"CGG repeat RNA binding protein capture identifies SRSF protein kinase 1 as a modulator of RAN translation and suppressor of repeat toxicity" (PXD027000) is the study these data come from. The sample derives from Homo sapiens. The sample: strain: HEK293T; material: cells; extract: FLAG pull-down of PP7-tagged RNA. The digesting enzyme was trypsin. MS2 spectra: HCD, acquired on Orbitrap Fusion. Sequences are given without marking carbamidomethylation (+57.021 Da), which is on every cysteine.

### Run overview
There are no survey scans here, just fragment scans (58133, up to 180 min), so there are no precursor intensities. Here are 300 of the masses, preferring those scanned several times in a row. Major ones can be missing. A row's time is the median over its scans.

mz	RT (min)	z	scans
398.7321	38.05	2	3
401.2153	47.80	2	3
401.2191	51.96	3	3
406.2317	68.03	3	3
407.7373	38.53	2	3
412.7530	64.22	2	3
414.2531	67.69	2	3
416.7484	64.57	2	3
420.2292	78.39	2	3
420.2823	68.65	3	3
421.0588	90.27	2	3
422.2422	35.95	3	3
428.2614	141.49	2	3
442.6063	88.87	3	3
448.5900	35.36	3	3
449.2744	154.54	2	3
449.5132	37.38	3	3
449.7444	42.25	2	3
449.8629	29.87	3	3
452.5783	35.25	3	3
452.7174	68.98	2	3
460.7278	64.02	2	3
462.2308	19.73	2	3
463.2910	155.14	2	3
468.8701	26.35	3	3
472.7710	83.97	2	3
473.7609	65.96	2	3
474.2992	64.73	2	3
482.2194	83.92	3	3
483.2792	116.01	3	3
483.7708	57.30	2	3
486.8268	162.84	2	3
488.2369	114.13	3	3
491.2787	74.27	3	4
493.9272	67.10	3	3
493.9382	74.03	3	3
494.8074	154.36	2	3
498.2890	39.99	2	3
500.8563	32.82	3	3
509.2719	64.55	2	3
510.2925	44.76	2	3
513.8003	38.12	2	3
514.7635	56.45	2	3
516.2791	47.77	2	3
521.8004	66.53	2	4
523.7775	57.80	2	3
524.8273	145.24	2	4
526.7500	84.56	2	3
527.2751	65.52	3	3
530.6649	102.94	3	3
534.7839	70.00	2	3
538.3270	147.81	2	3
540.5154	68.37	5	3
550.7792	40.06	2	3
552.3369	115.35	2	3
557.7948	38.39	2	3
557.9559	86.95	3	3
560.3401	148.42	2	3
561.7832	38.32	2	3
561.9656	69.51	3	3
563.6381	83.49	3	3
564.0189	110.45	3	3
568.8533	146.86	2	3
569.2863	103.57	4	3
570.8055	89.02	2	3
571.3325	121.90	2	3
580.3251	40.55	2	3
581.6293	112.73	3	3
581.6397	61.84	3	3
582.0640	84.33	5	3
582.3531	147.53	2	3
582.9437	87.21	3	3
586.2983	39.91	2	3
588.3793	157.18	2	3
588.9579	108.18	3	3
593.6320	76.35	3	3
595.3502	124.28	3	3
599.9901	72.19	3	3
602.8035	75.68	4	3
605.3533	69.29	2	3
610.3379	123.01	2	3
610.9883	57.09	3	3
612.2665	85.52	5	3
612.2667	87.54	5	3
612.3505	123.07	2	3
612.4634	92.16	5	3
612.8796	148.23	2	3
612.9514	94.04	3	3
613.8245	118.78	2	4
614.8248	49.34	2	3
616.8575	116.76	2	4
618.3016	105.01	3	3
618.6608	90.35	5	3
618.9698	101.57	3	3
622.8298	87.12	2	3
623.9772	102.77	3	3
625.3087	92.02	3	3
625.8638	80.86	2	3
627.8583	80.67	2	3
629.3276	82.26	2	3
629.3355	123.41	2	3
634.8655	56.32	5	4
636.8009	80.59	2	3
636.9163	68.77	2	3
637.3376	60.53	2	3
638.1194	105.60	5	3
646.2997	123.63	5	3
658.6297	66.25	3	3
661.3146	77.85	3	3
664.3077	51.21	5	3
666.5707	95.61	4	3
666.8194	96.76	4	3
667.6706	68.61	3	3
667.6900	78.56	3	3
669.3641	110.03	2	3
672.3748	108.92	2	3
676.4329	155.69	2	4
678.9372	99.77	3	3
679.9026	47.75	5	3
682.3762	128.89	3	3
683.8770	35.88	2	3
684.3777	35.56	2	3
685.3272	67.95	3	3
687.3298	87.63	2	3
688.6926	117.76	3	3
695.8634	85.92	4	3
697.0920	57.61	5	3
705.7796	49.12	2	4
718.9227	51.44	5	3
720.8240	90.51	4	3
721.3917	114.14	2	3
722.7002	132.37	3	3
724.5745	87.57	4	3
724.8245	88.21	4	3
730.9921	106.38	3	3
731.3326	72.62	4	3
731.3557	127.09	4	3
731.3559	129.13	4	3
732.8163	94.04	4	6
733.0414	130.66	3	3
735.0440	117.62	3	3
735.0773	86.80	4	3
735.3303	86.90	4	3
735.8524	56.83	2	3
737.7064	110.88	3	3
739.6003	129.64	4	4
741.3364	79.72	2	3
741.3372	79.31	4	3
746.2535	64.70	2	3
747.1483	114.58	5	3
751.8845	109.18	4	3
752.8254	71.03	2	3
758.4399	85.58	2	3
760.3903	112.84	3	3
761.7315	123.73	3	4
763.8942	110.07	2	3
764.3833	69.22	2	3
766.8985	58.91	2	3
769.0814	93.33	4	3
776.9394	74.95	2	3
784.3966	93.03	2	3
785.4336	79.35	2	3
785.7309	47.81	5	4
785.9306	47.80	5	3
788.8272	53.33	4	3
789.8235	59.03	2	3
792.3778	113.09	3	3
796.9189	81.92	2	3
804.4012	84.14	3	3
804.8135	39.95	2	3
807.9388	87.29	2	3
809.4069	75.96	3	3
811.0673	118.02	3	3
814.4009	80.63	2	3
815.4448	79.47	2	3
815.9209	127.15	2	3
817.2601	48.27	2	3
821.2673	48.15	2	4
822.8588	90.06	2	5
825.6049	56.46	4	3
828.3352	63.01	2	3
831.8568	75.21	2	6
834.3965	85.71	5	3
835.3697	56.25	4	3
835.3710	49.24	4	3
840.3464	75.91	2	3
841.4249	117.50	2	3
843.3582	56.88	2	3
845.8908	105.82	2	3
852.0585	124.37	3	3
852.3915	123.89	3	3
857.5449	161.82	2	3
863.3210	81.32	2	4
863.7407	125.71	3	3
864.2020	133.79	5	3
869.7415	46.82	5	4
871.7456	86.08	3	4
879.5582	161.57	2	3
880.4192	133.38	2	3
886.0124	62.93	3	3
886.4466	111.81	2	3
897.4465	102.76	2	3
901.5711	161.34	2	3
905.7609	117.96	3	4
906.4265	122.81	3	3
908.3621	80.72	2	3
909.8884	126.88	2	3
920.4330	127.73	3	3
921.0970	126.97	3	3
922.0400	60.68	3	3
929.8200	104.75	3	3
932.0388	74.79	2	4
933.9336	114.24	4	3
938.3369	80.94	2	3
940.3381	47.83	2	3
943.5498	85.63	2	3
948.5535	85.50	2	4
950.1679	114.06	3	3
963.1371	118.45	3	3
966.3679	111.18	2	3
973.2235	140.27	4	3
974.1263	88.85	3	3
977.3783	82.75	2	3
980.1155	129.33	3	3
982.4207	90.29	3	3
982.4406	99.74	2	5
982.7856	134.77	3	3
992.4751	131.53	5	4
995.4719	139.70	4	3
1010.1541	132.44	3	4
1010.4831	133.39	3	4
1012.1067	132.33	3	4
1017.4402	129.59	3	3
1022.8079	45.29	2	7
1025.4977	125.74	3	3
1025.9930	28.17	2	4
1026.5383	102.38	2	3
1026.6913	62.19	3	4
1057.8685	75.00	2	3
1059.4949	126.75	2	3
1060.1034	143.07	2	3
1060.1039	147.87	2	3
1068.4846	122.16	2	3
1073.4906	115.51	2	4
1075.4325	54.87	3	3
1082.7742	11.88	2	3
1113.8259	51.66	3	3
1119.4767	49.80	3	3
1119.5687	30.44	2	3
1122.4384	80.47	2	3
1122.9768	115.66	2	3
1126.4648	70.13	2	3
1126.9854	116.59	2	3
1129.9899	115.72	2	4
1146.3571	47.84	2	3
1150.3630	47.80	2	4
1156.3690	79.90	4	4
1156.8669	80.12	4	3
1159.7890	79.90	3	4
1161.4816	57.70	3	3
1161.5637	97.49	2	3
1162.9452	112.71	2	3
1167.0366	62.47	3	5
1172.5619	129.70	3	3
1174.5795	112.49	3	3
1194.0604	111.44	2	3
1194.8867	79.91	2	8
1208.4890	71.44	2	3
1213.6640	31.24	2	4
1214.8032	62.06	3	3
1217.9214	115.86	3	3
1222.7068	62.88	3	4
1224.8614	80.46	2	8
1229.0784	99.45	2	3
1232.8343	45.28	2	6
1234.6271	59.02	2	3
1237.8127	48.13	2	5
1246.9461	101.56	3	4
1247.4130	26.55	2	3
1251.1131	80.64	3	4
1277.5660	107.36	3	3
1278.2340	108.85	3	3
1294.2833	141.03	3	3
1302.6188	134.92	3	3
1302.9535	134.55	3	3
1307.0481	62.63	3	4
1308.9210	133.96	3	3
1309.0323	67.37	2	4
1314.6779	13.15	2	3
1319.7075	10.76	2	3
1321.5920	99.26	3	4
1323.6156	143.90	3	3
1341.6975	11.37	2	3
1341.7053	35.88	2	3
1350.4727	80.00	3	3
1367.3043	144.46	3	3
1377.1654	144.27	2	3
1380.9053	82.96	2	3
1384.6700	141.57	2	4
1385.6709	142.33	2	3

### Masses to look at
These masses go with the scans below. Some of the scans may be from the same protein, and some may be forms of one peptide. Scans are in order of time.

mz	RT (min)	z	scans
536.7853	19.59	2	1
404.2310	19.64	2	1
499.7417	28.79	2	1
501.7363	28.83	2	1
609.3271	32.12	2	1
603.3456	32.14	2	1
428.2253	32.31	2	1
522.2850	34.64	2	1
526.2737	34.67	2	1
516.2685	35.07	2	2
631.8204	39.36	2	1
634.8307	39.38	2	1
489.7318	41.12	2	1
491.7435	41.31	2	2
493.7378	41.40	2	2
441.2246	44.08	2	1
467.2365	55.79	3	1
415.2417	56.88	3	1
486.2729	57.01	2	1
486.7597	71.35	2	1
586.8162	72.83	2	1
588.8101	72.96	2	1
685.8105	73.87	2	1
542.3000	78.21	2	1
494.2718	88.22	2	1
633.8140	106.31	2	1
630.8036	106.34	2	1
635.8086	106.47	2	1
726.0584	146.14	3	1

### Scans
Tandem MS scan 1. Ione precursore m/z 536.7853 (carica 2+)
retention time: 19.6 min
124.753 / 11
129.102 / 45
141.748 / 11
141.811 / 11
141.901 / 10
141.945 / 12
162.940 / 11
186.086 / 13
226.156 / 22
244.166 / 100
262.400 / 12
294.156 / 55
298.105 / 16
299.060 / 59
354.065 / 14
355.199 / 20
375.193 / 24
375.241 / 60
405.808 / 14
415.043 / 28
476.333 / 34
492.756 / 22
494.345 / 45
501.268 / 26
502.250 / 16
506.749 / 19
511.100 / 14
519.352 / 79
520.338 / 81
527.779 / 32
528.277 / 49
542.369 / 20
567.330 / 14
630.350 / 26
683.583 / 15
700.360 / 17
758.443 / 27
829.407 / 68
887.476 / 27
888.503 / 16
First choice: ANEKKEEPK (high, 99%)
Source protein: Small EDRK-rich factor 2 (SERF2, P84101)
Fragment annotation: y(1)-H2O at 129.102, b(2) at 186.086, y(2)-H2O at 226.156, y(2) at 244.166, b(3)-NH3 at 298.105, y(3)-H2O at 355.199, y(8)-NH3²⁺ at 492.756, y(8)²⁺ at 501.268, y(4) at 502.250, precursor-H2O²⁺ at 527.779, precursor-NH3²⁺ at 528.277, y(5) at 630.350, b(6) at 700.360, y(6) at 758.443, b(7) at 829.407, y(7) at 887.476

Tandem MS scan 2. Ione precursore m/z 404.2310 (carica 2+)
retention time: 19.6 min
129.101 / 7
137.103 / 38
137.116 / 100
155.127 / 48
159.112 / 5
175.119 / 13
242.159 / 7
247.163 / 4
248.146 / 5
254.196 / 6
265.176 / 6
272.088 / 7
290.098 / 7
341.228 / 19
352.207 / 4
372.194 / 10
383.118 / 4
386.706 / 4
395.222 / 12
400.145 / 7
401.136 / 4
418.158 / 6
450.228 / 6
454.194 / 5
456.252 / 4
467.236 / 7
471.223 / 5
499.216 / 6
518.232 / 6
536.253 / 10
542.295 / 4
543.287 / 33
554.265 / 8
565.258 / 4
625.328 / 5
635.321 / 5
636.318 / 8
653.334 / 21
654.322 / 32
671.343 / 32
First choice: K(+8)QSDSVK(+8) (high, 99%)
Source protein: Small EDRK-rich factor 2 (SERF2, P84101)
Fragment annotation: y(1)-H2O at 137.116, y(1) at 155.127, b(2)-H2O at 247.163, b(2)-NH3 at 248.146, y(2) at 254.196, b(2) at 265.176, int. SDS-H2O at 272.088, int. SDS at 290.098, y(3) at 341.228, b(3) at 352.207, precursor-H2O²⁺ at 395.222, int. QSDS at 418.158, y(4) at 456.252, b(4) at 467.236, b(5)-H2O at 536.253, y(5) at 543.287, b(5) at 554.265, b(6)-H2O at 635.321, b(6) at 653.334, y(6)-NH3 at 654.322, y(6) at 671.343

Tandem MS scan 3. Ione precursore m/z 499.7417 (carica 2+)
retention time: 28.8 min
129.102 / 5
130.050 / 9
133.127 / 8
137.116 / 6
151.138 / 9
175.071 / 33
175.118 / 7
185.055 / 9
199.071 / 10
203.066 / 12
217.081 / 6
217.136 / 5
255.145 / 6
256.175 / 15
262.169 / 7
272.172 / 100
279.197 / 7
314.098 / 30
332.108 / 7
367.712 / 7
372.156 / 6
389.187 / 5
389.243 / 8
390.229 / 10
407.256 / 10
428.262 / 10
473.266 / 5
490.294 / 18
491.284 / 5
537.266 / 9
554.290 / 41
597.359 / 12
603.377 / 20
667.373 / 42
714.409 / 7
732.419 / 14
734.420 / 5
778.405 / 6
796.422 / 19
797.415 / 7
First choice: DSEIM(ox)QQK(+4) (high, 99%)
Source protein: Small EDRK-rich factor 2 (SERF2, P84101)
Fragment annotation: y(1)-H2O at 133.127, y(1) at 151.138, a(2) at 175.071, b(2)-H2O at 185.055, int. SE-H2O at 199.071, b(2) at 203.066, int. SE at 217.081, y(2)-NH3 at 262.169, y(2) at 279.197, b(3)-H2O at 314.098, b(3) at 332.108, int. IM(ox)Q at 389.187, y(3)-H2O at 389.243, y(3)-NH3 at 390.229, y(3) at 407.256, y(4)-CH4SO at 490.294, y(4)-NH3 at 537.266, y(4) at 554.290, y(5)-CH4SO at 603.377, y(5) at 667.373, y(6)-CH4SO at 732.419, y(6)-H2O at 778.405, y(6) at 796.422

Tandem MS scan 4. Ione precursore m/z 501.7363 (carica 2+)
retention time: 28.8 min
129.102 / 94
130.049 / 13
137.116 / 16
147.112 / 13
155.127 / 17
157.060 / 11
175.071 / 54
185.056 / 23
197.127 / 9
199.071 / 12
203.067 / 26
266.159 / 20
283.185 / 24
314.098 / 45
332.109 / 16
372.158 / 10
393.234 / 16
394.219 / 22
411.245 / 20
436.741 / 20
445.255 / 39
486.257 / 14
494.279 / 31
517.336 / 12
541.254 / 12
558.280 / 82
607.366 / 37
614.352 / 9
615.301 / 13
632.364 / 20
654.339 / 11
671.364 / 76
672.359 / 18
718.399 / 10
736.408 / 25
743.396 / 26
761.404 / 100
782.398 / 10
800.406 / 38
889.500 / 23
Compared with scan 3, the neutral mass is about 3.99 Da heavier. Shared peaks include that scan's b(2) and b(3). Moved by the same mass: that scan's y(1) to 155.127, y(2) to 283.185, y(3) to 411.245, y(4) to 558.280, y(5) to 671.364.
First choice: DSEIM(ox)QQK(+8) (high, 99%)
Source protein: Small EDRK-rich factor 2 (SERF2, P84101)
Fragment annotation: y(1)-H2O at 137.116, y(1) at 155.127, a(2) at 175.071, b(2)-H2O at 185.056, b(2) at 203.067, y(2)-NH3 at 266.159, y(2) at 283.185, b(3)-H2O at 314.098, b(3) at 332.109, y(3)-H2O at 393.234, y(3)-NH3 at 394.219, y(3) at 411.245, y(4)-CH4SO at 494.279, y(4)-NH3 at 541.254, y(4) at 558.280, y(5)-CH4SO at 607.366, y(5)-NH3 at 654.339, y(5) at 671.364, y(6)-CH4SO at 736.408, y(6)-H2O at 782.398, y(6) at 800.406

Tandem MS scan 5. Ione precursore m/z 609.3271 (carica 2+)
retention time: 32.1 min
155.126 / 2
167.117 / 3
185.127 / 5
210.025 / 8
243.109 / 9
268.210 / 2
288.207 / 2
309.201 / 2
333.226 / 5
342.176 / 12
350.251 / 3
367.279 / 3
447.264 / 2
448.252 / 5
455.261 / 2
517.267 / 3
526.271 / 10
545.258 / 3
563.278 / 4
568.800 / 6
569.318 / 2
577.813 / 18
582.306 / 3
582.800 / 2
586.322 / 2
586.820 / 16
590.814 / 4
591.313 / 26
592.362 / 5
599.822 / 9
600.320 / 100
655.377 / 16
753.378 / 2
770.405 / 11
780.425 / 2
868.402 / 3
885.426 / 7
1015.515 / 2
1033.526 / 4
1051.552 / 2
First choice: R(+10)R(+10)DDGLSAAAR(+10) (high, 99%)
Source protein: Small EDRK-rich factor 2 (SERF2, P84101)
Fragment annotation: y(1)-H2O at 167.117, y(1) at 185.127, b(2) at 333.226, b(3) at 448.252, b(10)²⁺ at 517.267, y(10)²⁺ at 526.271, b(4) at 563.278, precursor-H2O²⁺ at 600.320, y(7) at 655.377, y(8)-NH3 at 753.378, y(8) at 770.405, y(9)-NH3 at 868.402, y(9) at 885.426, b(10)-H2O at 1015.515, b(10) at 1033.526, y(10) at 1051.552

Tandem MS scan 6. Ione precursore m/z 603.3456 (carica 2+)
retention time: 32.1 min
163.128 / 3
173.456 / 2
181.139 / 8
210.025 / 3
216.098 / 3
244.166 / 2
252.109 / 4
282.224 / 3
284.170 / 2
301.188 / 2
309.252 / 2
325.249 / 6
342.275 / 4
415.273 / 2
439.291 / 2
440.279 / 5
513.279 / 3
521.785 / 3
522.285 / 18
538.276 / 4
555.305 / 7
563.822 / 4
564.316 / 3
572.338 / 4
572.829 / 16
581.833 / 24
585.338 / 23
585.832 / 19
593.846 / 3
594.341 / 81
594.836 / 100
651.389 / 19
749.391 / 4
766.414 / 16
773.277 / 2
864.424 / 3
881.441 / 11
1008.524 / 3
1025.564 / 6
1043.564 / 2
First choice: R(+6)R(+6)DDGLSAAAR(+6) (high, 99%)
Source protein: Small EDRK-rich factor 2 (SERF2, P84101)
Fragment annotation: y(1)-H2O at 163.128, y(1) at 181.139, b(2) at 325.249, b(3) at 440.279, b(10)²⁺ at 513.279, y(10)²⁺ at 522.285, b(4)-NH3 at 538.276, b(4) at 555.305, precursor-H2O²⁺ at 594.341, precursor-NH3²⁺ at 594.836, y(7) at 651.389, y(8)-NH3 at 749.391, y(8) at 766.414, y(9) at 881.441, b(10)-NH3 at 1008.524, y(10) at 1043.564

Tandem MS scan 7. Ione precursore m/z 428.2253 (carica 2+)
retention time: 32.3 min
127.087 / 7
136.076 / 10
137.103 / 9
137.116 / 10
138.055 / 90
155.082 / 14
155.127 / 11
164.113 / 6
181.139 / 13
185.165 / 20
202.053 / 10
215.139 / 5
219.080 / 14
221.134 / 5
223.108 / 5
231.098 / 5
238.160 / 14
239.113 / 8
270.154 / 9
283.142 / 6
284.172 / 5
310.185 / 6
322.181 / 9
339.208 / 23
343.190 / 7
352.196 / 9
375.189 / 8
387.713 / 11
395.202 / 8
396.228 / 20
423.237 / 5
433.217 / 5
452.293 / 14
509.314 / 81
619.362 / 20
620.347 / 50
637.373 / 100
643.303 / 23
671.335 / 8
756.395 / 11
First choice: HTLAYDK(+8) (medium, 75%)
Source protein: Pre-mRNA-processing-splicing factor 8 (PRPF8, Q6P2Q9), if the peptide is right
Fragment annotation: imm. Y at 136.076, y(1)-H2O at 137.116, y(1) at 155.127, b(2) at 239.113, y(2) at 270.154, b(3) at 352.196, b(4) at 423.237, y(3) at 433.217

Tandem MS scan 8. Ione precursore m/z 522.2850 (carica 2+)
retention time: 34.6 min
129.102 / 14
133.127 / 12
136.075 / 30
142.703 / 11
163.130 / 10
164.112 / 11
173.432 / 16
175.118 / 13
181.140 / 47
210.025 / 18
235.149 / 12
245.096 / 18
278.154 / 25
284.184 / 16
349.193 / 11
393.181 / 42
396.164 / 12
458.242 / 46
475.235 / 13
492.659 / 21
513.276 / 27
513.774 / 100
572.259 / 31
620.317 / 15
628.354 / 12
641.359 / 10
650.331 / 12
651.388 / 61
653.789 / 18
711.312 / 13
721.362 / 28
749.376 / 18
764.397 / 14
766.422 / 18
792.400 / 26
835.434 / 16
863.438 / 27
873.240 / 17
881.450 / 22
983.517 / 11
Compared with scan 6, this peptide measures about 162.12 Da lighter. The peaks in common include that scan's y(1), y(7), y(8) and y(9). Moved by the same mass: that scan's b(3) to 278.154 (b(2) here), b(4) to 393.181 (b(3) here).
First choice: R(+6)DDGLSAAAR(+6) (high, 99%)
Source protein: Small EDRK-rich factor 2 (SERF2, P84101)
Fragment annotation: y(1)-H2O at 163.130, y(1)-NH3 at 164.112, y(1) at 181.140, y(2)-NH3 at 235.149, b(2) at 278.154, b(3) at 393.181, precursor-H2O²⁺ at 513.276, precursor-NH3²⁺ at 513.774, b(6) at 650.331, y(7) at 651.388, b(7) at 721.362, y(8) at 766.422, b(8) at 792.400, b(9) at 863.438, y(9) at 881.450

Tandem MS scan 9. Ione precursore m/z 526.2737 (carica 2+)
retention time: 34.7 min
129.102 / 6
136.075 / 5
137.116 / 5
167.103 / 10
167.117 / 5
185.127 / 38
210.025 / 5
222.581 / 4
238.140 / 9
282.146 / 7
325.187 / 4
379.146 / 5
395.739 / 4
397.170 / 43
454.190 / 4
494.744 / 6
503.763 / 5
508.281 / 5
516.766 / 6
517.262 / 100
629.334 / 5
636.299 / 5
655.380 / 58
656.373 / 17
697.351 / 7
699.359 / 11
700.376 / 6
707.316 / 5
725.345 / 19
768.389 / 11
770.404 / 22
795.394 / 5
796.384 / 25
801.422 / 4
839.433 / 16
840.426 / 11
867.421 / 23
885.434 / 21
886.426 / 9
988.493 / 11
Compared with scan 5, the neutral mass is about 166.11 Da lighter. Recurring here: scan 5's y(1), y(7), y(8) and y(9). Moved by the same mass: scan 5's b(3) to 282.146 (b(2) here), b(4) to 397.170 (b(3) here), b(10) to 867.421 (b(9) here).
First choice: R(+10)DDGLSAAAR(+10) (high, 99%)
Source protein: Small EDRK-rich factor 2 (SERF2, P84101)
Fragment annotation: y(1)-H2O at 167.117, y(1) at 185.127, b(2) at 282.146, b(3) at 397.170, b(4) at 454.190, precursor-H2O²⁺ at 517.262, b(6)-H2O at 636.299, y(7) at 655.380, a(7) at 697.351, b(7) at 725.345, a(8) at 768.389, y(8) at 770.404, b(8) at 796.384, b(9) at 867.421, y(9) at 885.434

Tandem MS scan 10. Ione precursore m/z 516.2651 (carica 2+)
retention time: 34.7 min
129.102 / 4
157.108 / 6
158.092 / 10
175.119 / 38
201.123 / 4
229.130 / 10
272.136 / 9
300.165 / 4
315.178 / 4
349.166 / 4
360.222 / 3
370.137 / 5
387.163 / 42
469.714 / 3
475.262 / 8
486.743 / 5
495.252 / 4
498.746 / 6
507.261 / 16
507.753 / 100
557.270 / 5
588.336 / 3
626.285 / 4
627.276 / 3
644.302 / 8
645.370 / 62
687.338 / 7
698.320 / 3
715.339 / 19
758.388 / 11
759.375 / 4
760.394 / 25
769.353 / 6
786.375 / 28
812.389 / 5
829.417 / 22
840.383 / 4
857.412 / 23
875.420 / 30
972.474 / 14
First choice: RDDGLSAAAR (high, 99%)
Source protein: Small EDRK-rich factor 2 (SERF2, P84101)
Fragment annotation: y(1)-H2O at 157.108, y(1)-NH3 at 158.092, y(1) at 175.119, int. LS at 201.123, y(2)-NH3 at 229.130, b(2) at 272.136, y(3)-NH3 at 300.165, b(7)-H2O²⁺ at 349.166, b(3)-NH3 at 370.137, b(3) at 387.163, y(5) at 475.262, precursor-H2O²⁺ at 507.261, precursor-NH3²⁺ at 507.753, b(5) at 557.270, b(6)-H2O at 626.285, b(6)-NH3 at 627.276, b(6) at 644.302, y(7) at 645.370, b(7)-NH3 at 698.320, b(7) at 715.339, y(8) at 760.394, b(8)-NH3 at 769.353, b(8) at 786.375, a(9) at 829.417, b(9)-NH3 at 840.383, b(9) at 857.412, y(9) at 875.420

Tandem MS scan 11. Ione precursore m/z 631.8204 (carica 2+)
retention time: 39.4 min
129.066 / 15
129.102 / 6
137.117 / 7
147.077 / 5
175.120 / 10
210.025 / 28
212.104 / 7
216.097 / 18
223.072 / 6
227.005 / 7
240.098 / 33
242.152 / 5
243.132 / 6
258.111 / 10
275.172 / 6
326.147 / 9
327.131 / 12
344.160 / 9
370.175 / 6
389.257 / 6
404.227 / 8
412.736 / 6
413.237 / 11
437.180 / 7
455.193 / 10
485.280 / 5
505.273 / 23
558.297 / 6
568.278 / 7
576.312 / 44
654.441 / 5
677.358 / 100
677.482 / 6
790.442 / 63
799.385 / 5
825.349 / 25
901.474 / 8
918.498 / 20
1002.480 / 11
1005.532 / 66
First choice: EQSQLTATQTR (high, 99%)
Source protein: Pre-mRNA-processing-splicing factor 8 (PRPF8, Q6P2Q9)
Fragment annotation: y(1) at 175.120, int. QS at 216.097, b(2)-H2O at 240.098, int. QL at 242.152, b(2) at 258.111, b(3)-H2O at 327.131, y(3) at 404.227, b(4)-H2O at 455.193, y(4) at 505.273, y(5)-H2O at 558.297, b(5)-H2O at 568.278, y(5) at 576.312, y(6) at 677.358, y(7) at 790.442, y(8)-NH3 at 901.474, y(8) at 918.498, y(9) at 1005.532

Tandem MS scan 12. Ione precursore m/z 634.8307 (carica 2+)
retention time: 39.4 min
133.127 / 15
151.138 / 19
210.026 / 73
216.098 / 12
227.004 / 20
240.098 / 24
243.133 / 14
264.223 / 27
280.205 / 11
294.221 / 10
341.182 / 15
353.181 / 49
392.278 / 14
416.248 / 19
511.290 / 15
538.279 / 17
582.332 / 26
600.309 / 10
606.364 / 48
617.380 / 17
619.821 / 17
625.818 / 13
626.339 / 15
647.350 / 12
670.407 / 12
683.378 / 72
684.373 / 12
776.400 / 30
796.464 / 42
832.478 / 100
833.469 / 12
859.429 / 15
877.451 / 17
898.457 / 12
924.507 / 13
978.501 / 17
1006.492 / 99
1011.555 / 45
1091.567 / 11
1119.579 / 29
Compared with scan 11, the neutral mass is about 6.02 Da heavier. Moved by the same mass: that scan's y(4) to 511.290, y(5) to 582.332, y(6) to 683.378, y(7) to 796.464, y(9) to 1011.555.
First choice: EQSQLTATQTR(+6) (high, 99%)
Source protein: Pre-mRNA-processing-splicing factor 8 (PRPF8, Q6P2Q9)
Fragment annotation: b(2)-H2O at 240.098, y(4) at 511.290, y(5) at 582.332, precursor-H2O²⁺ at 625.818, y(6) at 683.378, y(7) at 796.464, b(8) at 859.429, y(9) at 1011.555

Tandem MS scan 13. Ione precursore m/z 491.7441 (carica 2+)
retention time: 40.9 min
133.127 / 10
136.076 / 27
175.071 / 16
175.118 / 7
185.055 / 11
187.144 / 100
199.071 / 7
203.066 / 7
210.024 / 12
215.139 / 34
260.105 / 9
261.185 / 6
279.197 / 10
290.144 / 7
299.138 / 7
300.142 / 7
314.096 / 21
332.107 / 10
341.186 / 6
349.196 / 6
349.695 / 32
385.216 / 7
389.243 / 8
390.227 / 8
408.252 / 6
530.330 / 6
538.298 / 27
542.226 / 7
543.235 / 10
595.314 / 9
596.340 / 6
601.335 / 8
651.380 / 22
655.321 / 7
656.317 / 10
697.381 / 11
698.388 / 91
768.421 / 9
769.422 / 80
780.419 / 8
Relative to scan 3, this peptide measures about 16.00 Da lighter. Shared peaks include scan 3's b(2), b(3) and y(2). Moved by the same mass: scan 3's y(4) to 538.298, y(5) to 651.380, y(6) to 780.419.
First choice: DSEIMQQK(+4) (high, 99%)
Source protein: Small EDRK-rich factor 2 (SERF2, P84101)
Fragment annotation: y(1)-H2O at 133.127, a(2) at 175.071, b(2)-H2O at 185.055, b(2) at 203.066, y(2)-H2O at 261.185, y(2) at 279.197, b(3)-H2O at 314.096, b(3) at 332.107, y(3)-H2O at 389.243, y(3)-NH3 at 390.227, y(4) at 538.298, y(5) at 651.380, y(6) at 780.419

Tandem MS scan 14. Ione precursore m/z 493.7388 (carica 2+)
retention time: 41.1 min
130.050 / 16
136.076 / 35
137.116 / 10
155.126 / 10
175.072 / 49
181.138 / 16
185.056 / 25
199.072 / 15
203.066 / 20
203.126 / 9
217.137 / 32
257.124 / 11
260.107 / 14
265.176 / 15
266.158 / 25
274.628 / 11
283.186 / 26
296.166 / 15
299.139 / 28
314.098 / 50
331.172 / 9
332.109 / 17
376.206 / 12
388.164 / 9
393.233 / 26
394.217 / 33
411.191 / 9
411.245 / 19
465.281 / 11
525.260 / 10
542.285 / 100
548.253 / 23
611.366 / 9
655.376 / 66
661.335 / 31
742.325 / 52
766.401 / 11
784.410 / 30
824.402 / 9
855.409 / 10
Compared with scan 4, this peptide measures about 16.00 Da lighter. The peaks in common include that scan's b(2), b(3), y(1), y(2) and y(3). Shifted by that mass: that scan's y(4) to 542.285, y(6) to 784.410.
First choice: DSEIMQQK(+8) (high, 99%)
Source protein: Small EDRK-rich factor 2 (SERF2, P84101)
Fragment annotation: y(1)-H2O at 137.116, y(1) at 155.126, a(2) at 175.072, b(2)-H2O at 185.056, b(2) at 203.066, int. QQ at 257.124, int. MQ at 260.107, y(2)-H2O at 265.176, y(2)-NH3 at 266.158, y(2) at 283.186, b(3)-H2O at 314.098, b(3) at 332.109, int. MQQ at 388.164, y(3)-H2O at 393.233, y(3)-NH3 at 394.217, y(3) at 411.245, y(4)-NH3 at 525.260, y(4) at 542.285, y(6)-H2O at 766.401, y(6) at 784.410

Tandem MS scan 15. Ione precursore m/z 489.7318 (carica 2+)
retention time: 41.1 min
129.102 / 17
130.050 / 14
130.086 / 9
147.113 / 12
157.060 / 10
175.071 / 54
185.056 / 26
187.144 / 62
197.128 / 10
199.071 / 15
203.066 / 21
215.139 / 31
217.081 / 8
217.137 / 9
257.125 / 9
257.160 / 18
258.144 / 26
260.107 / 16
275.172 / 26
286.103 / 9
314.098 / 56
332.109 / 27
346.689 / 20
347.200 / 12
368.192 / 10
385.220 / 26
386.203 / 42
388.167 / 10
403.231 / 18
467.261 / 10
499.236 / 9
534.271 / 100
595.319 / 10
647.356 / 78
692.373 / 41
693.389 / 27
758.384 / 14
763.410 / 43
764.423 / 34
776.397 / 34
Relative to scan 13, this peptide measures about 4.02 Da lighter. Recurring here: scan 13's b(2) and b(3). Moved by the same mass: that scan's y(2) to 275.172, y(4) to 534.271, y(5) to 647.356, y(6) to 776.397.
First choice: DSEIMQQK (high, 99%)
Source protein: Small EDRK-rich factor 2 (SERF2, P84101)
Fragment annotation: y(1)-H2O at 129.102, y(1)-NH3 at 130.086, y(1) at 147.113, a(2) at 175.071, b(2)-H2O at 185.056, int. SE-H2O at 199.071, b(2) at 203.066, int. SE at 217.081, int. QQ at 257.125, y(2)-H2O at 257.160, y(2)-NH3 at 258.144, int. MQ at 260.107, y(2) at 275.172, b(3)-H2O at 314.098, b(3) at 332.109, y(3)-H2O at 385.220, y(3)-NH3 at 386.203, int. MQQ at 388.167, y(3) at 403.231, y(4) at 534.271, y(5) at 647.356, y(6)-H2O at 758.384, y(6) at 776.397

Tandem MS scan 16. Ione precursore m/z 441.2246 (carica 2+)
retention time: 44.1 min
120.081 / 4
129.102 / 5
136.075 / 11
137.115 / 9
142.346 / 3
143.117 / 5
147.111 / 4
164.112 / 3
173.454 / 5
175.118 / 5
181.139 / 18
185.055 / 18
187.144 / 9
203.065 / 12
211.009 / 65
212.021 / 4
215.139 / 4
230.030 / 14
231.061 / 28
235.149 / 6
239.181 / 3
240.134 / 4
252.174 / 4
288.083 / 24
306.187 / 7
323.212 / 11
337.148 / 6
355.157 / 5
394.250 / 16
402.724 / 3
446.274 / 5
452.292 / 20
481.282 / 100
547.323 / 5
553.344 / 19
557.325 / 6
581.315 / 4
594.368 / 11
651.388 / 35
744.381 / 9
Compared with scan 8, this peptide measures about 162.12 Da lighter. Recurring here: that scan's y(1) and y(7). Shifted by that mass: scan 8's b(3) to 231.061 (b(2) here).
First choice: DDGLSAAAR(+6) (high, 99%)
Source protein: Small EDRK-rich factor 2 (SERF2, P84101)
Fragment annotation: y(1)-NH3 at 164.112, y(1) at 181.139, a(2) at 203.065, b(2) at 231.061, y(2)-NH3 at 235.149, y(2) at 252.174, b(3) at 288.083, y(3)-NH3 at 306.187, y(3) at 323.212, y(4) at 394.250, y(5) at 481.282, y(6) at 594.368, y(7) at 651.388

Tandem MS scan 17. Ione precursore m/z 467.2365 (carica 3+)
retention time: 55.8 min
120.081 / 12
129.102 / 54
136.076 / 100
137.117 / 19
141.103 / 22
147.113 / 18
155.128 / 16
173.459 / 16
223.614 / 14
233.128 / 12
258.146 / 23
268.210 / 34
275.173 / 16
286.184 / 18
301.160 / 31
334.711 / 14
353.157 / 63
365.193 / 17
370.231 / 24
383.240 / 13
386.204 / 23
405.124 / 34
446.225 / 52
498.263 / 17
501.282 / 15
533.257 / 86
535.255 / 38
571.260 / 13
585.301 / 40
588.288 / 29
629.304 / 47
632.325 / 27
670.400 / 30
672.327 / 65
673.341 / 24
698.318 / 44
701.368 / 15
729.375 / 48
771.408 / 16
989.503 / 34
First choice: TNHIYVSSDDIK(+8) (high, 99%)
Source protein: Pre-mRNA-processing-splicing factor 8 (PRPF8, Q6P2Q9)
Fragment annotation: imm. Y at 136.076, y(1)-H2O at 137.117, y(1) at 155.128, y(2) at 268.210, b(3) at 353.157, int. NHI at 365.193, y(3) at 383.240, y(7)²⁺ at 386.204, int. SSDD at 405.124, y(4) at 498.263, y(5) at 585.301, b(5) at 629.304, y(6) at 672.327, y(7) at 771.408

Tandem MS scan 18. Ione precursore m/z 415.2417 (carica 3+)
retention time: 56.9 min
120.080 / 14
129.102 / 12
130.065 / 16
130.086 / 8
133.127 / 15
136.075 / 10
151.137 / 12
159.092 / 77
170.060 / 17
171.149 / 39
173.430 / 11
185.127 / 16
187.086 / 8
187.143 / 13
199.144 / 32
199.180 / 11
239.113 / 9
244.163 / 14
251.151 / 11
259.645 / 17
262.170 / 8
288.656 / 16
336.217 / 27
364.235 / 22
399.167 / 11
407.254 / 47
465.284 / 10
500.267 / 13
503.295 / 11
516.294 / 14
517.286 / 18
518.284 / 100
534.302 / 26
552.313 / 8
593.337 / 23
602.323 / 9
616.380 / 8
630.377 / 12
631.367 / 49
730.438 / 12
First choice: IIHTSVWAGQK(+4) (high, 99%)
Source protein: Pre-mRNA-processing-splicing factor 8 (PRPF8, Q6P2Q9)
Fragment annotation: y(1)-H2O at 133.127, y(1) at 151.137, imm. W at 159.092, a(2) at 199.180, y(2)-NH3 at 262.170, y(5)-NH3²⁺ at 288.656, y(3) at 336.217, b(3) at 364.235, y(4) at 407.254, b(4) at 465.284, y(9)-H2O²⁺ at 500.267, b(5)-H2O at 534.302, b(5) at 552.313, y(5) at 593.337

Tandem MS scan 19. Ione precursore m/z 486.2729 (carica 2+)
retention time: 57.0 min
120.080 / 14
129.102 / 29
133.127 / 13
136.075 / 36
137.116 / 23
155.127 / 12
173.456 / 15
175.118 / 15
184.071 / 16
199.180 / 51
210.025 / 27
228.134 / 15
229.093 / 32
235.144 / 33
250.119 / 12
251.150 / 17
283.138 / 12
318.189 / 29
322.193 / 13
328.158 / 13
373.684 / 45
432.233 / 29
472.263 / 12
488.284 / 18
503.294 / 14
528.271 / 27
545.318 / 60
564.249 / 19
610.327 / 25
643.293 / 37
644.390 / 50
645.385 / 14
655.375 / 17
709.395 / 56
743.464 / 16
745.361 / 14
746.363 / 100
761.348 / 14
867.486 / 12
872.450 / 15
First choice: NNVVINYK(+8) (high, 99%)
Source protein: Pre-mRNA-processing-splicing factor 8 (PRPF8, Q6P2Q9)
Fragment annotation: imm. Y at 136.075, y(1)-H2O at 137.116, y(1) at 155.127, b(2) at 229.093, y(2) at 318.189, b(3) at 328.158, y(3) at 432.233, y(4) at 545.318, y(5) at 644.390, y(6) at 743.464

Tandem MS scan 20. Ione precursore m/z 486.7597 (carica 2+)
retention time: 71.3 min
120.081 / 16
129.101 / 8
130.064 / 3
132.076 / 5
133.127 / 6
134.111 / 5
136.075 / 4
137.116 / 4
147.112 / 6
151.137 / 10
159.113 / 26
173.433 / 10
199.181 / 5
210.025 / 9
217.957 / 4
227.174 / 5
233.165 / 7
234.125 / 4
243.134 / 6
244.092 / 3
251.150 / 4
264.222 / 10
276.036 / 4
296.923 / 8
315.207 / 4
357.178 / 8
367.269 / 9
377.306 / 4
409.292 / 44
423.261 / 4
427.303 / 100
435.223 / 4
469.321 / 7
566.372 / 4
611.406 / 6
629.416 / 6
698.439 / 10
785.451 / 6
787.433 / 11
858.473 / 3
First choice: NCSSFLIK(+4) (high, 99%)
Source protein: Large ribosomal subunit protein eL28 (RPL28, P46779)
Fragment annotation: imm. F at 120.081, y(1)-H2O at 133.127, y(1)-NH3 at 134.111, y(1) at 151.137, y(2) at 264.222, y(3) at 377.306, y(5) at 611.406, y(6) at 698.439, y(7) at 858.473

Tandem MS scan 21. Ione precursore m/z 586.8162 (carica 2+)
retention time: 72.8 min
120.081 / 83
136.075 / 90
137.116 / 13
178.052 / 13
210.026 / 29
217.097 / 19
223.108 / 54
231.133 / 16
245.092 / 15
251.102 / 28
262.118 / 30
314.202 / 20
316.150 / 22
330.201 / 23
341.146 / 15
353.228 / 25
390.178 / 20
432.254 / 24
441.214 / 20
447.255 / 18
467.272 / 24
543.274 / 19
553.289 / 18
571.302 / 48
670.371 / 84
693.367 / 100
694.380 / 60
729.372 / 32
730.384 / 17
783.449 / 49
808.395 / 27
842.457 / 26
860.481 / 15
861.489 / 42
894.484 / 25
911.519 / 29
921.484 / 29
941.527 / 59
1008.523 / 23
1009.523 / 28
First choice: FNQLVEQYK(+4) (high, 99%)
Source protein: RNA-binding protein 28 (RBM28, Q9NW13)
Fragment annotation: imm. F at 120.081, imm. Y at 136.075, b(2)-NH3 at 245.092, b(2) at 262.118, y(2) at 314.202, b(3) at 390.178, y(7)-H2O²⁺ at 447.255, y(4)-H2O at 553.289, y(4) at 571.302, y(5) at 670.371, y(6) at 783.449, y(7)-NH3 at 894.484, y(7) at 911.519, y(8)-NH3 at 1008.523, y(8)-NH3 M+1 at 1009.523

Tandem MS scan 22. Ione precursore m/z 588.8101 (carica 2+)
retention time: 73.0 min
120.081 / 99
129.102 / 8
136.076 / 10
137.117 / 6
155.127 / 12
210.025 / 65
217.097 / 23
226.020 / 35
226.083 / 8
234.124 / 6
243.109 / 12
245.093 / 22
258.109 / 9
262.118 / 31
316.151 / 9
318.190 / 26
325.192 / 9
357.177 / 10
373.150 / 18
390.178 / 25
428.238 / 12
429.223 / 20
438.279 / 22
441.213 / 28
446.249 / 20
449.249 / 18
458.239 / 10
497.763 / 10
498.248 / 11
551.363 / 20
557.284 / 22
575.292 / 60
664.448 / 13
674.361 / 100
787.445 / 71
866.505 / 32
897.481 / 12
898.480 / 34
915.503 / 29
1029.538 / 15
Against scan 21, the neutral mass is about 3.99 Da heavier. Recurring here: that scan's b(2) and b(3). Moved by the same mass: that scan's y(2) to 318.190, y(4) to 575.292, y(5) to 674.361, y(6) to 787.445, y(7) to 915.503.
First choice: FNQLVEQYK(+8) (high, 99%)
Source protein: RNA-binding protein 28 (RBM28, Q9NW13)
Fragment annotation: imm. F at 120.081, imm. Y at 136.076, y(1)-H2O at 137.117, y(1) at 155.127, a(2) at 234.124, int. NQ at 243.109, b(2)-NH3 at 245.093, int. EQ at 258.109, b(2) at 262.118, y(2) at 318.190, int. VEQ at 357.177, b(3)-NH3 at 373.150, b(3) at 390.178, y(3)-H2O at 428.238, y(3)-NH3 at 429.223, y(3) at 446.249, y(7)-H2O²⁺ at 449.249, y(4)-H2O at 557.284, y(4) at 575.292, y(5) at 674.361, y(6) at 787.445, y(7)-NH3 at 898.480, y(7) at 915.503, y(8) at 1029.538

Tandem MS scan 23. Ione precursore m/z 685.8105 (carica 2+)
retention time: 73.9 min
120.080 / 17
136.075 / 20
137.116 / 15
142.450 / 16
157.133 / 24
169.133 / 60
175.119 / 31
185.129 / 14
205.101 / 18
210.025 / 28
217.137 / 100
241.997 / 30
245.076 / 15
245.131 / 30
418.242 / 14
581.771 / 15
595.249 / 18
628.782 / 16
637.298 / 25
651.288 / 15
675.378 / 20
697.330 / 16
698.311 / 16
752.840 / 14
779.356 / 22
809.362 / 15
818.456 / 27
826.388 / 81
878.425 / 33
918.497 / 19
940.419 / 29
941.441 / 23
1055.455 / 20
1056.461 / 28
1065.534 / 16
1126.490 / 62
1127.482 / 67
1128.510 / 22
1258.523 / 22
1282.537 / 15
First choice: IMADNPSWDGEK(+8) (fairly high, 85%)
Source protein: Pre-mRNA-processing-splicing factor 8 (PRPF8, Q6P2Q9)
Fragment annotation: y(1)-H2O at 137.116, a(2) at 217.137, b(2) at 245.131, y(7)-NH3 at 809.362, y(7) at 826.388, y(8) at 940.419, y(9) at 1055.455, y(10) at 1126.490

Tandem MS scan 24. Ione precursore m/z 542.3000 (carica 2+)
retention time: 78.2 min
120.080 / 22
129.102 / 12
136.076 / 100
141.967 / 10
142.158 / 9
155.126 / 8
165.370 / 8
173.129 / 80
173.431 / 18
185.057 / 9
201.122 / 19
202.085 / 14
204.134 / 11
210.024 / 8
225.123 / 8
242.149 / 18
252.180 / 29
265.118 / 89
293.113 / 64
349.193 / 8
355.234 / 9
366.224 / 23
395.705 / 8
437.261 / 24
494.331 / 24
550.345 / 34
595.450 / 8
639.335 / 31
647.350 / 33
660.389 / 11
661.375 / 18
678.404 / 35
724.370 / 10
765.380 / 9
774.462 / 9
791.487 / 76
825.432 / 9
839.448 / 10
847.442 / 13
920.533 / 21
First choice: YELQLANPK(+8) (high, 99%)
Source protein: Pre-mRNA-processing-splicing factor 8 (PRPF8, Q6P2Q9)
Fragment annotation: imm. Y at 136.076, y(1) at 155.126, int. LQ at 242.149, y(2) at 252.180, a(2) at 265.118, b(2) at 293.113, y(3)-NH3 at 349.193, int. LQL at 355.234, y(3) at 366.224, y(4) at 437.261, y(5) at 550.345, y(6)-NH3 at 661.375, y(6) at 678.404, y(7)-NH3 at 774.462, y(7) at 791.487, y(8) at 920.533

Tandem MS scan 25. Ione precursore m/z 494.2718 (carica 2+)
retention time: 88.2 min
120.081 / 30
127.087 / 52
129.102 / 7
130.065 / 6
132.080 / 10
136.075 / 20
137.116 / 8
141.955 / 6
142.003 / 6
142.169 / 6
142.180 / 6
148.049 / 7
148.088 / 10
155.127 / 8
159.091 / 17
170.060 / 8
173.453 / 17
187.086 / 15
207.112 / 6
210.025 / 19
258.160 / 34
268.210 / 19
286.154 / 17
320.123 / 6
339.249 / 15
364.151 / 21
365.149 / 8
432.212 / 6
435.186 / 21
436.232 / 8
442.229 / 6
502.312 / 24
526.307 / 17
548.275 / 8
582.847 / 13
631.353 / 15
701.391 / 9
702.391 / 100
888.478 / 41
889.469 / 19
First choice: VWAEYALK(+8) (high, 99%)
Source protein: Pre-mRNA-processing-splicing factor 8 (PRPF8, Q6P2Q9)
Fragment annotation: imm. Y at 136.075, y(1)-H2O at 137.116, y(1) at 155.127, imm. W at 159.091, a(2) at 258.160, y(2) at 268.210, b(2) at 286.154, y(3) at 339.249, int. AEY at 364.151, int. AEYA at 435.186, y(4) at 502.312, y(5) at 631.353, y(6) at 702.391, y(7) at 888.478

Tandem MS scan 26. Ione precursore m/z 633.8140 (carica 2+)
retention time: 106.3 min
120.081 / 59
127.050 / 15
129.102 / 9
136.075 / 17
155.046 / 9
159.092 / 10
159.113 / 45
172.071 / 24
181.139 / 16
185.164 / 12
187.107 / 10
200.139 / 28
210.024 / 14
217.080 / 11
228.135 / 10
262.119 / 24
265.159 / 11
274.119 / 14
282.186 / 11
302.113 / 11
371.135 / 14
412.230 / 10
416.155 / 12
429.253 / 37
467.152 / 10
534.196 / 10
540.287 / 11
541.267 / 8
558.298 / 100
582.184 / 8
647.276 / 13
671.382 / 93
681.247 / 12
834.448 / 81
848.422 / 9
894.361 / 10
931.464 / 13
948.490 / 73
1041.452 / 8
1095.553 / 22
First choice: GNFNYIEFTR(+6) (high, 99%)
Source protein: Myosin regulatory light chain 12A (MYL12A, P19105) (or a close relative)
Fragment annotation: imm. F at 120.081, imm. Y at 136.075, b(2)-NH3 at 155.046, b(2) at 172.071, y(1) at 181.139, int. NF at 262.119, y(2)-NH3 at 265.159, y(2) at 282.186, b(3)-NH3 at 302.113, y(3)-NH3 at 412.230, b(4)-NH3 at 416.155, y(3) at 429.253, y(4)-H2O at 540.287, y(4)-NH3 at 541.267, y(4) at 558.298, y(5) at 671.382, y(6) at 834.448, y(7)-NH3 at 931.464, y(7) at 948.490, y(8) at 1095.553

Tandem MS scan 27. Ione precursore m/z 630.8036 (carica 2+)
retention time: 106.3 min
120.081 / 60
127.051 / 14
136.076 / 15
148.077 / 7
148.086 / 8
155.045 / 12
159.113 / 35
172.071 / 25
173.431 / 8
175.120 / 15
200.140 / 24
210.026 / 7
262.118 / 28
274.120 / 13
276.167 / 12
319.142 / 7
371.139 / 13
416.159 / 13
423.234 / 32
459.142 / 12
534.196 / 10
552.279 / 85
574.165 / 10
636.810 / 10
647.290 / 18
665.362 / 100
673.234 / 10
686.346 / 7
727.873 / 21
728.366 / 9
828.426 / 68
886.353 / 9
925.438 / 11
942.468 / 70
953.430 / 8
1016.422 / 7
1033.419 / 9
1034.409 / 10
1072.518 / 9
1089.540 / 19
Compared with scan 26, the neutral mass is about 6.02 Da lighter. Shared peaks include that scan's b(2). Shifted by that mass: that scan's y(1) to 175.120, y(2) to 276.167, y(3) to 423.234, y(4) to 552.279, y(5) to 665.362.
First choice: GNFNYIEFTR (high, 99%)
Source protein: Myosin regulatory light chain 12A (MYL12A, P19105) (or a close relative)
Fragment annotation: imm. F at 120.081, imm. Y at 136.076, b(2)-NH3 at 155.045, b(2) at 172.071, y(1) at 175.120, int. NF at 262.118, y(2) at 276.167, b(3) at 319.142, b(4)-NH3 at 416.159, y(3) at 423.234, y(4) at 552.279, y(5) at 665.362, y(6) at 828.426, y(7)-NH3 at 925.438, y(7) at 942.468, y(8)-NH3 at 1072.518, y(8) at 1089.540

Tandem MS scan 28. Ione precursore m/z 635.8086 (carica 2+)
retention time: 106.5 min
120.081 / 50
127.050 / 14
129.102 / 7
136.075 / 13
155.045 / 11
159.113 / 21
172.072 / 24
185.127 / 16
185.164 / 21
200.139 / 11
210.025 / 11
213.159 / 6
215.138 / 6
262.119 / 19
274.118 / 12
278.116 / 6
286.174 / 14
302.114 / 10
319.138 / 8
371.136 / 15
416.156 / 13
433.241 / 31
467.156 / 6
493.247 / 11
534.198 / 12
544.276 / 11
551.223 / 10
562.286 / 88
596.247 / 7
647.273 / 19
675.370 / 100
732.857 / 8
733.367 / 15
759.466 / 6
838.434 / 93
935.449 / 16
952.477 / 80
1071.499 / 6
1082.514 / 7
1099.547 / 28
Compared with scan 27, the neutral mass is about 10.01 Da heavier. The peaks in common include scan 27's b(2) and b(3). Moved by the same mass: that scan's y(1) to 185.127, y(2) to 286.174, y(3) to 433.241, y(4) to 562.286, y(5) to 675.370.
First choice: GNFNYIEFTR(+10) (high, 99%)
Source protein: Myosin regulatory light chain 12A (MYL12A, P19105) (or a close relative)
Fragment annotation: imm. F at 120.081, imm. Y at 136.075, b(2)-NH3 at 155.045, b(2) at 172.072, y(1) at 185.127, int. NF at 262.119, int. NY at 278.116, y(2) at 286.174, b(3)-NH3 at 302.114, b(3) at 319.138, b(4)-NH3 at 416.156, y(3) at 433.241, y(4)-H2O at 544.276, y(4) at 562.286, b(5) at 596.247, y(5) at 675.370, y(6) at 838.434, y(7)-NH3 at 935.449, y(7) at 952.477, y(8)-NH3 at 1082.514, y(8) at 1099.547

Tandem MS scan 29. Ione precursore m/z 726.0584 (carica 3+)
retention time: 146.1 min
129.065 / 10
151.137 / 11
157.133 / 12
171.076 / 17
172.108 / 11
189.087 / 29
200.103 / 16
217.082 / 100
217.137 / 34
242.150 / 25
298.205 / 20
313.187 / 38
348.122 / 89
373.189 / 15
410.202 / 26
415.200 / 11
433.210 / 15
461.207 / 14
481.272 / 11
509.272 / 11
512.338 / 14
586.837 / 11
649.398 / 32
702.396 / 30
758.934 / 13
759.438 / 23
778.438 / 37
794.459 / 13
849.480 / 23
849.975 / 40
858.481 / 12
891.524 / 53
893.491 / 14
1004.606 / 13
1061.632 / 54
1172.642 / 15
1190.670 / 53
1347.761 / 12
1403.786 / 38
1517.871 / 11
First choice: TDMIQALGGVEGILEHTLFK(+4) (high, 99%)
Source protein: Pre-mRNA-processing-splicing factor 8 (PRPF8, Q6P2Q9)
Fragment annotation: y(1) at 151.137, int. QA-CO at 172.108, a(2) at 189.087, int. QA at 200.103, b(2) at 217.082, int. IQ at 242.150, y(2) at 298.205, int. IQA at 313.187, b(3) at 348.122, int. MIQ at 373.189, a(4) at 433.210, b(4) at 461.207, y(4) at 512.338, y(10)-H2O²⁺ at 586.837, y(5) at 649.398, y(13)²⁺ at 702.396, y(14)²⁺ at 758.934, y(14)²⁺ M+1 at 759.438, y(6) at 778.438, y(15)²⁺ at 794.459, y(16)-H2O²⁺ at 849.480, y(16)-NH3²⁺ at 849.975, y(16)²⁺ at 858.481, y(7) at 891.524, y(8) at 1004.606, y(9) at 1061.632, y(10) at 1190.670, y(13) at 1403.786

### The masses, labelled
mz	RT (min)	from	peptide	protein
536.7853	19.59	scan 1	ANEKKEEPK	SERF2
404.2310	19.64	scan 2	K(+8)QSDSVK(+8)	SERF2
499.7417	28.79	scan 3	DSEIM(ox)QQK(+4)	SERF2
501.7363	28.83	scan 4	DSEIM(ox)QQK(+8)	SERF2
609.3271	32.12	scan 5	R(+10)R(+10)DDGLSAAAR(+10)	SERF2
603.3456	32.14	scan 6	R(+6)R(+6)DDGLSAAAR(+6)	SERF2
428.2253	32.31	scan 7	HTLAYDK(+8) (uncertain)	PRPF8, if the peptide is right
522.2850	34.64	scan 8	R(+6)DDGLSAAAR(+6)	SERF2
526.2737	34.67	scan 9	R(+10)DDGLSAAAR(+10)	SERF2
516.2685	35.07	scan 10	RDDGLSAAAR	SERF2
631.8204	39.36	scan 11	EQSQLTATQTR	PRPF8
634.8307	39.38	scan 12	EQSQLTATQTR(+6)	PRPF8
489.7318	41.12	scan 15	DSEIMQQK	SERF2
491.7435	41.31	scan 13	DSEIMQQK(+4)	SERF2
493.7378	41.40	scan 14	DSEIMQQK(+8)	SERF2
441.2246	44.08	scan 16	DDGLSAAAR(+6)	SERF2
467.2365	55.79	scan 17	TNHIYVSSDDIK(+8)	PRPF8
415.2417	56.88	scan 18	IIHTSVWAGQK(+4)	PRPF8
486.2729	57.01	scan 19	NNVVINYK(+8)	PRPF8
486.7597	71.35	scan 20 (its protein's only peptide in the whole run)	NCSSFLIK(+4)	RPL28 (rests on one peptide)
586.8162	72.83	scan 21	FNQLVEQYK(+4)	RBM28
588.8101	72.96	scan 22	FNQLVEQYK(+8)	RBM28
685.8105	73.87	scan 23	IMADNPSWDGEK(+8)	PRPF8
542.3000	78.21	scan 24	YELQLANPK(+8)	PRPF8
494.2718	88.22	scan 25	VWAEYALK(+8)	PRPF8
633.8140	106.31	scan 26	GNFNYIEFTR(+6)	MYL12A (or a close relative)
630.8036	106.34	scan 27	GNFNYIEFTR	MYL12A (or a close relative)
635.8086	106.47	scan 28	GNFNYIEFTR(+10)	MYL12A (or a close relative)
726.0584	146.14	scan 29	TDMIQALGGVEGILEHTLFK(+4)	PRPF8

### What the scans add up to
- Scans 1, 2, 3, 4, 5, 6, 8, 9, 10, 13, 14, 15 and 16: 6 peptides of Small EDRK-rich factor 2 (SERF2, P84101). These scans cover residues 17-23, 26-36, 40-47 and 51-59 of its 59 residues.
- Scans 11, 12, 17, 18, 19, 23, 24, 25 and 29: 8 peptides of Pre-mRNA-processing-splicing factor 8 (PRPF8, Q6P2Q9). These scans cover residues 1013-1020, 1385-1392, 1472-1491, 1821-1831, 2035-2045, 2087-2098, 2199-2210 and 2294-2302 of its 2335 residues. Scan 7 may belong here too.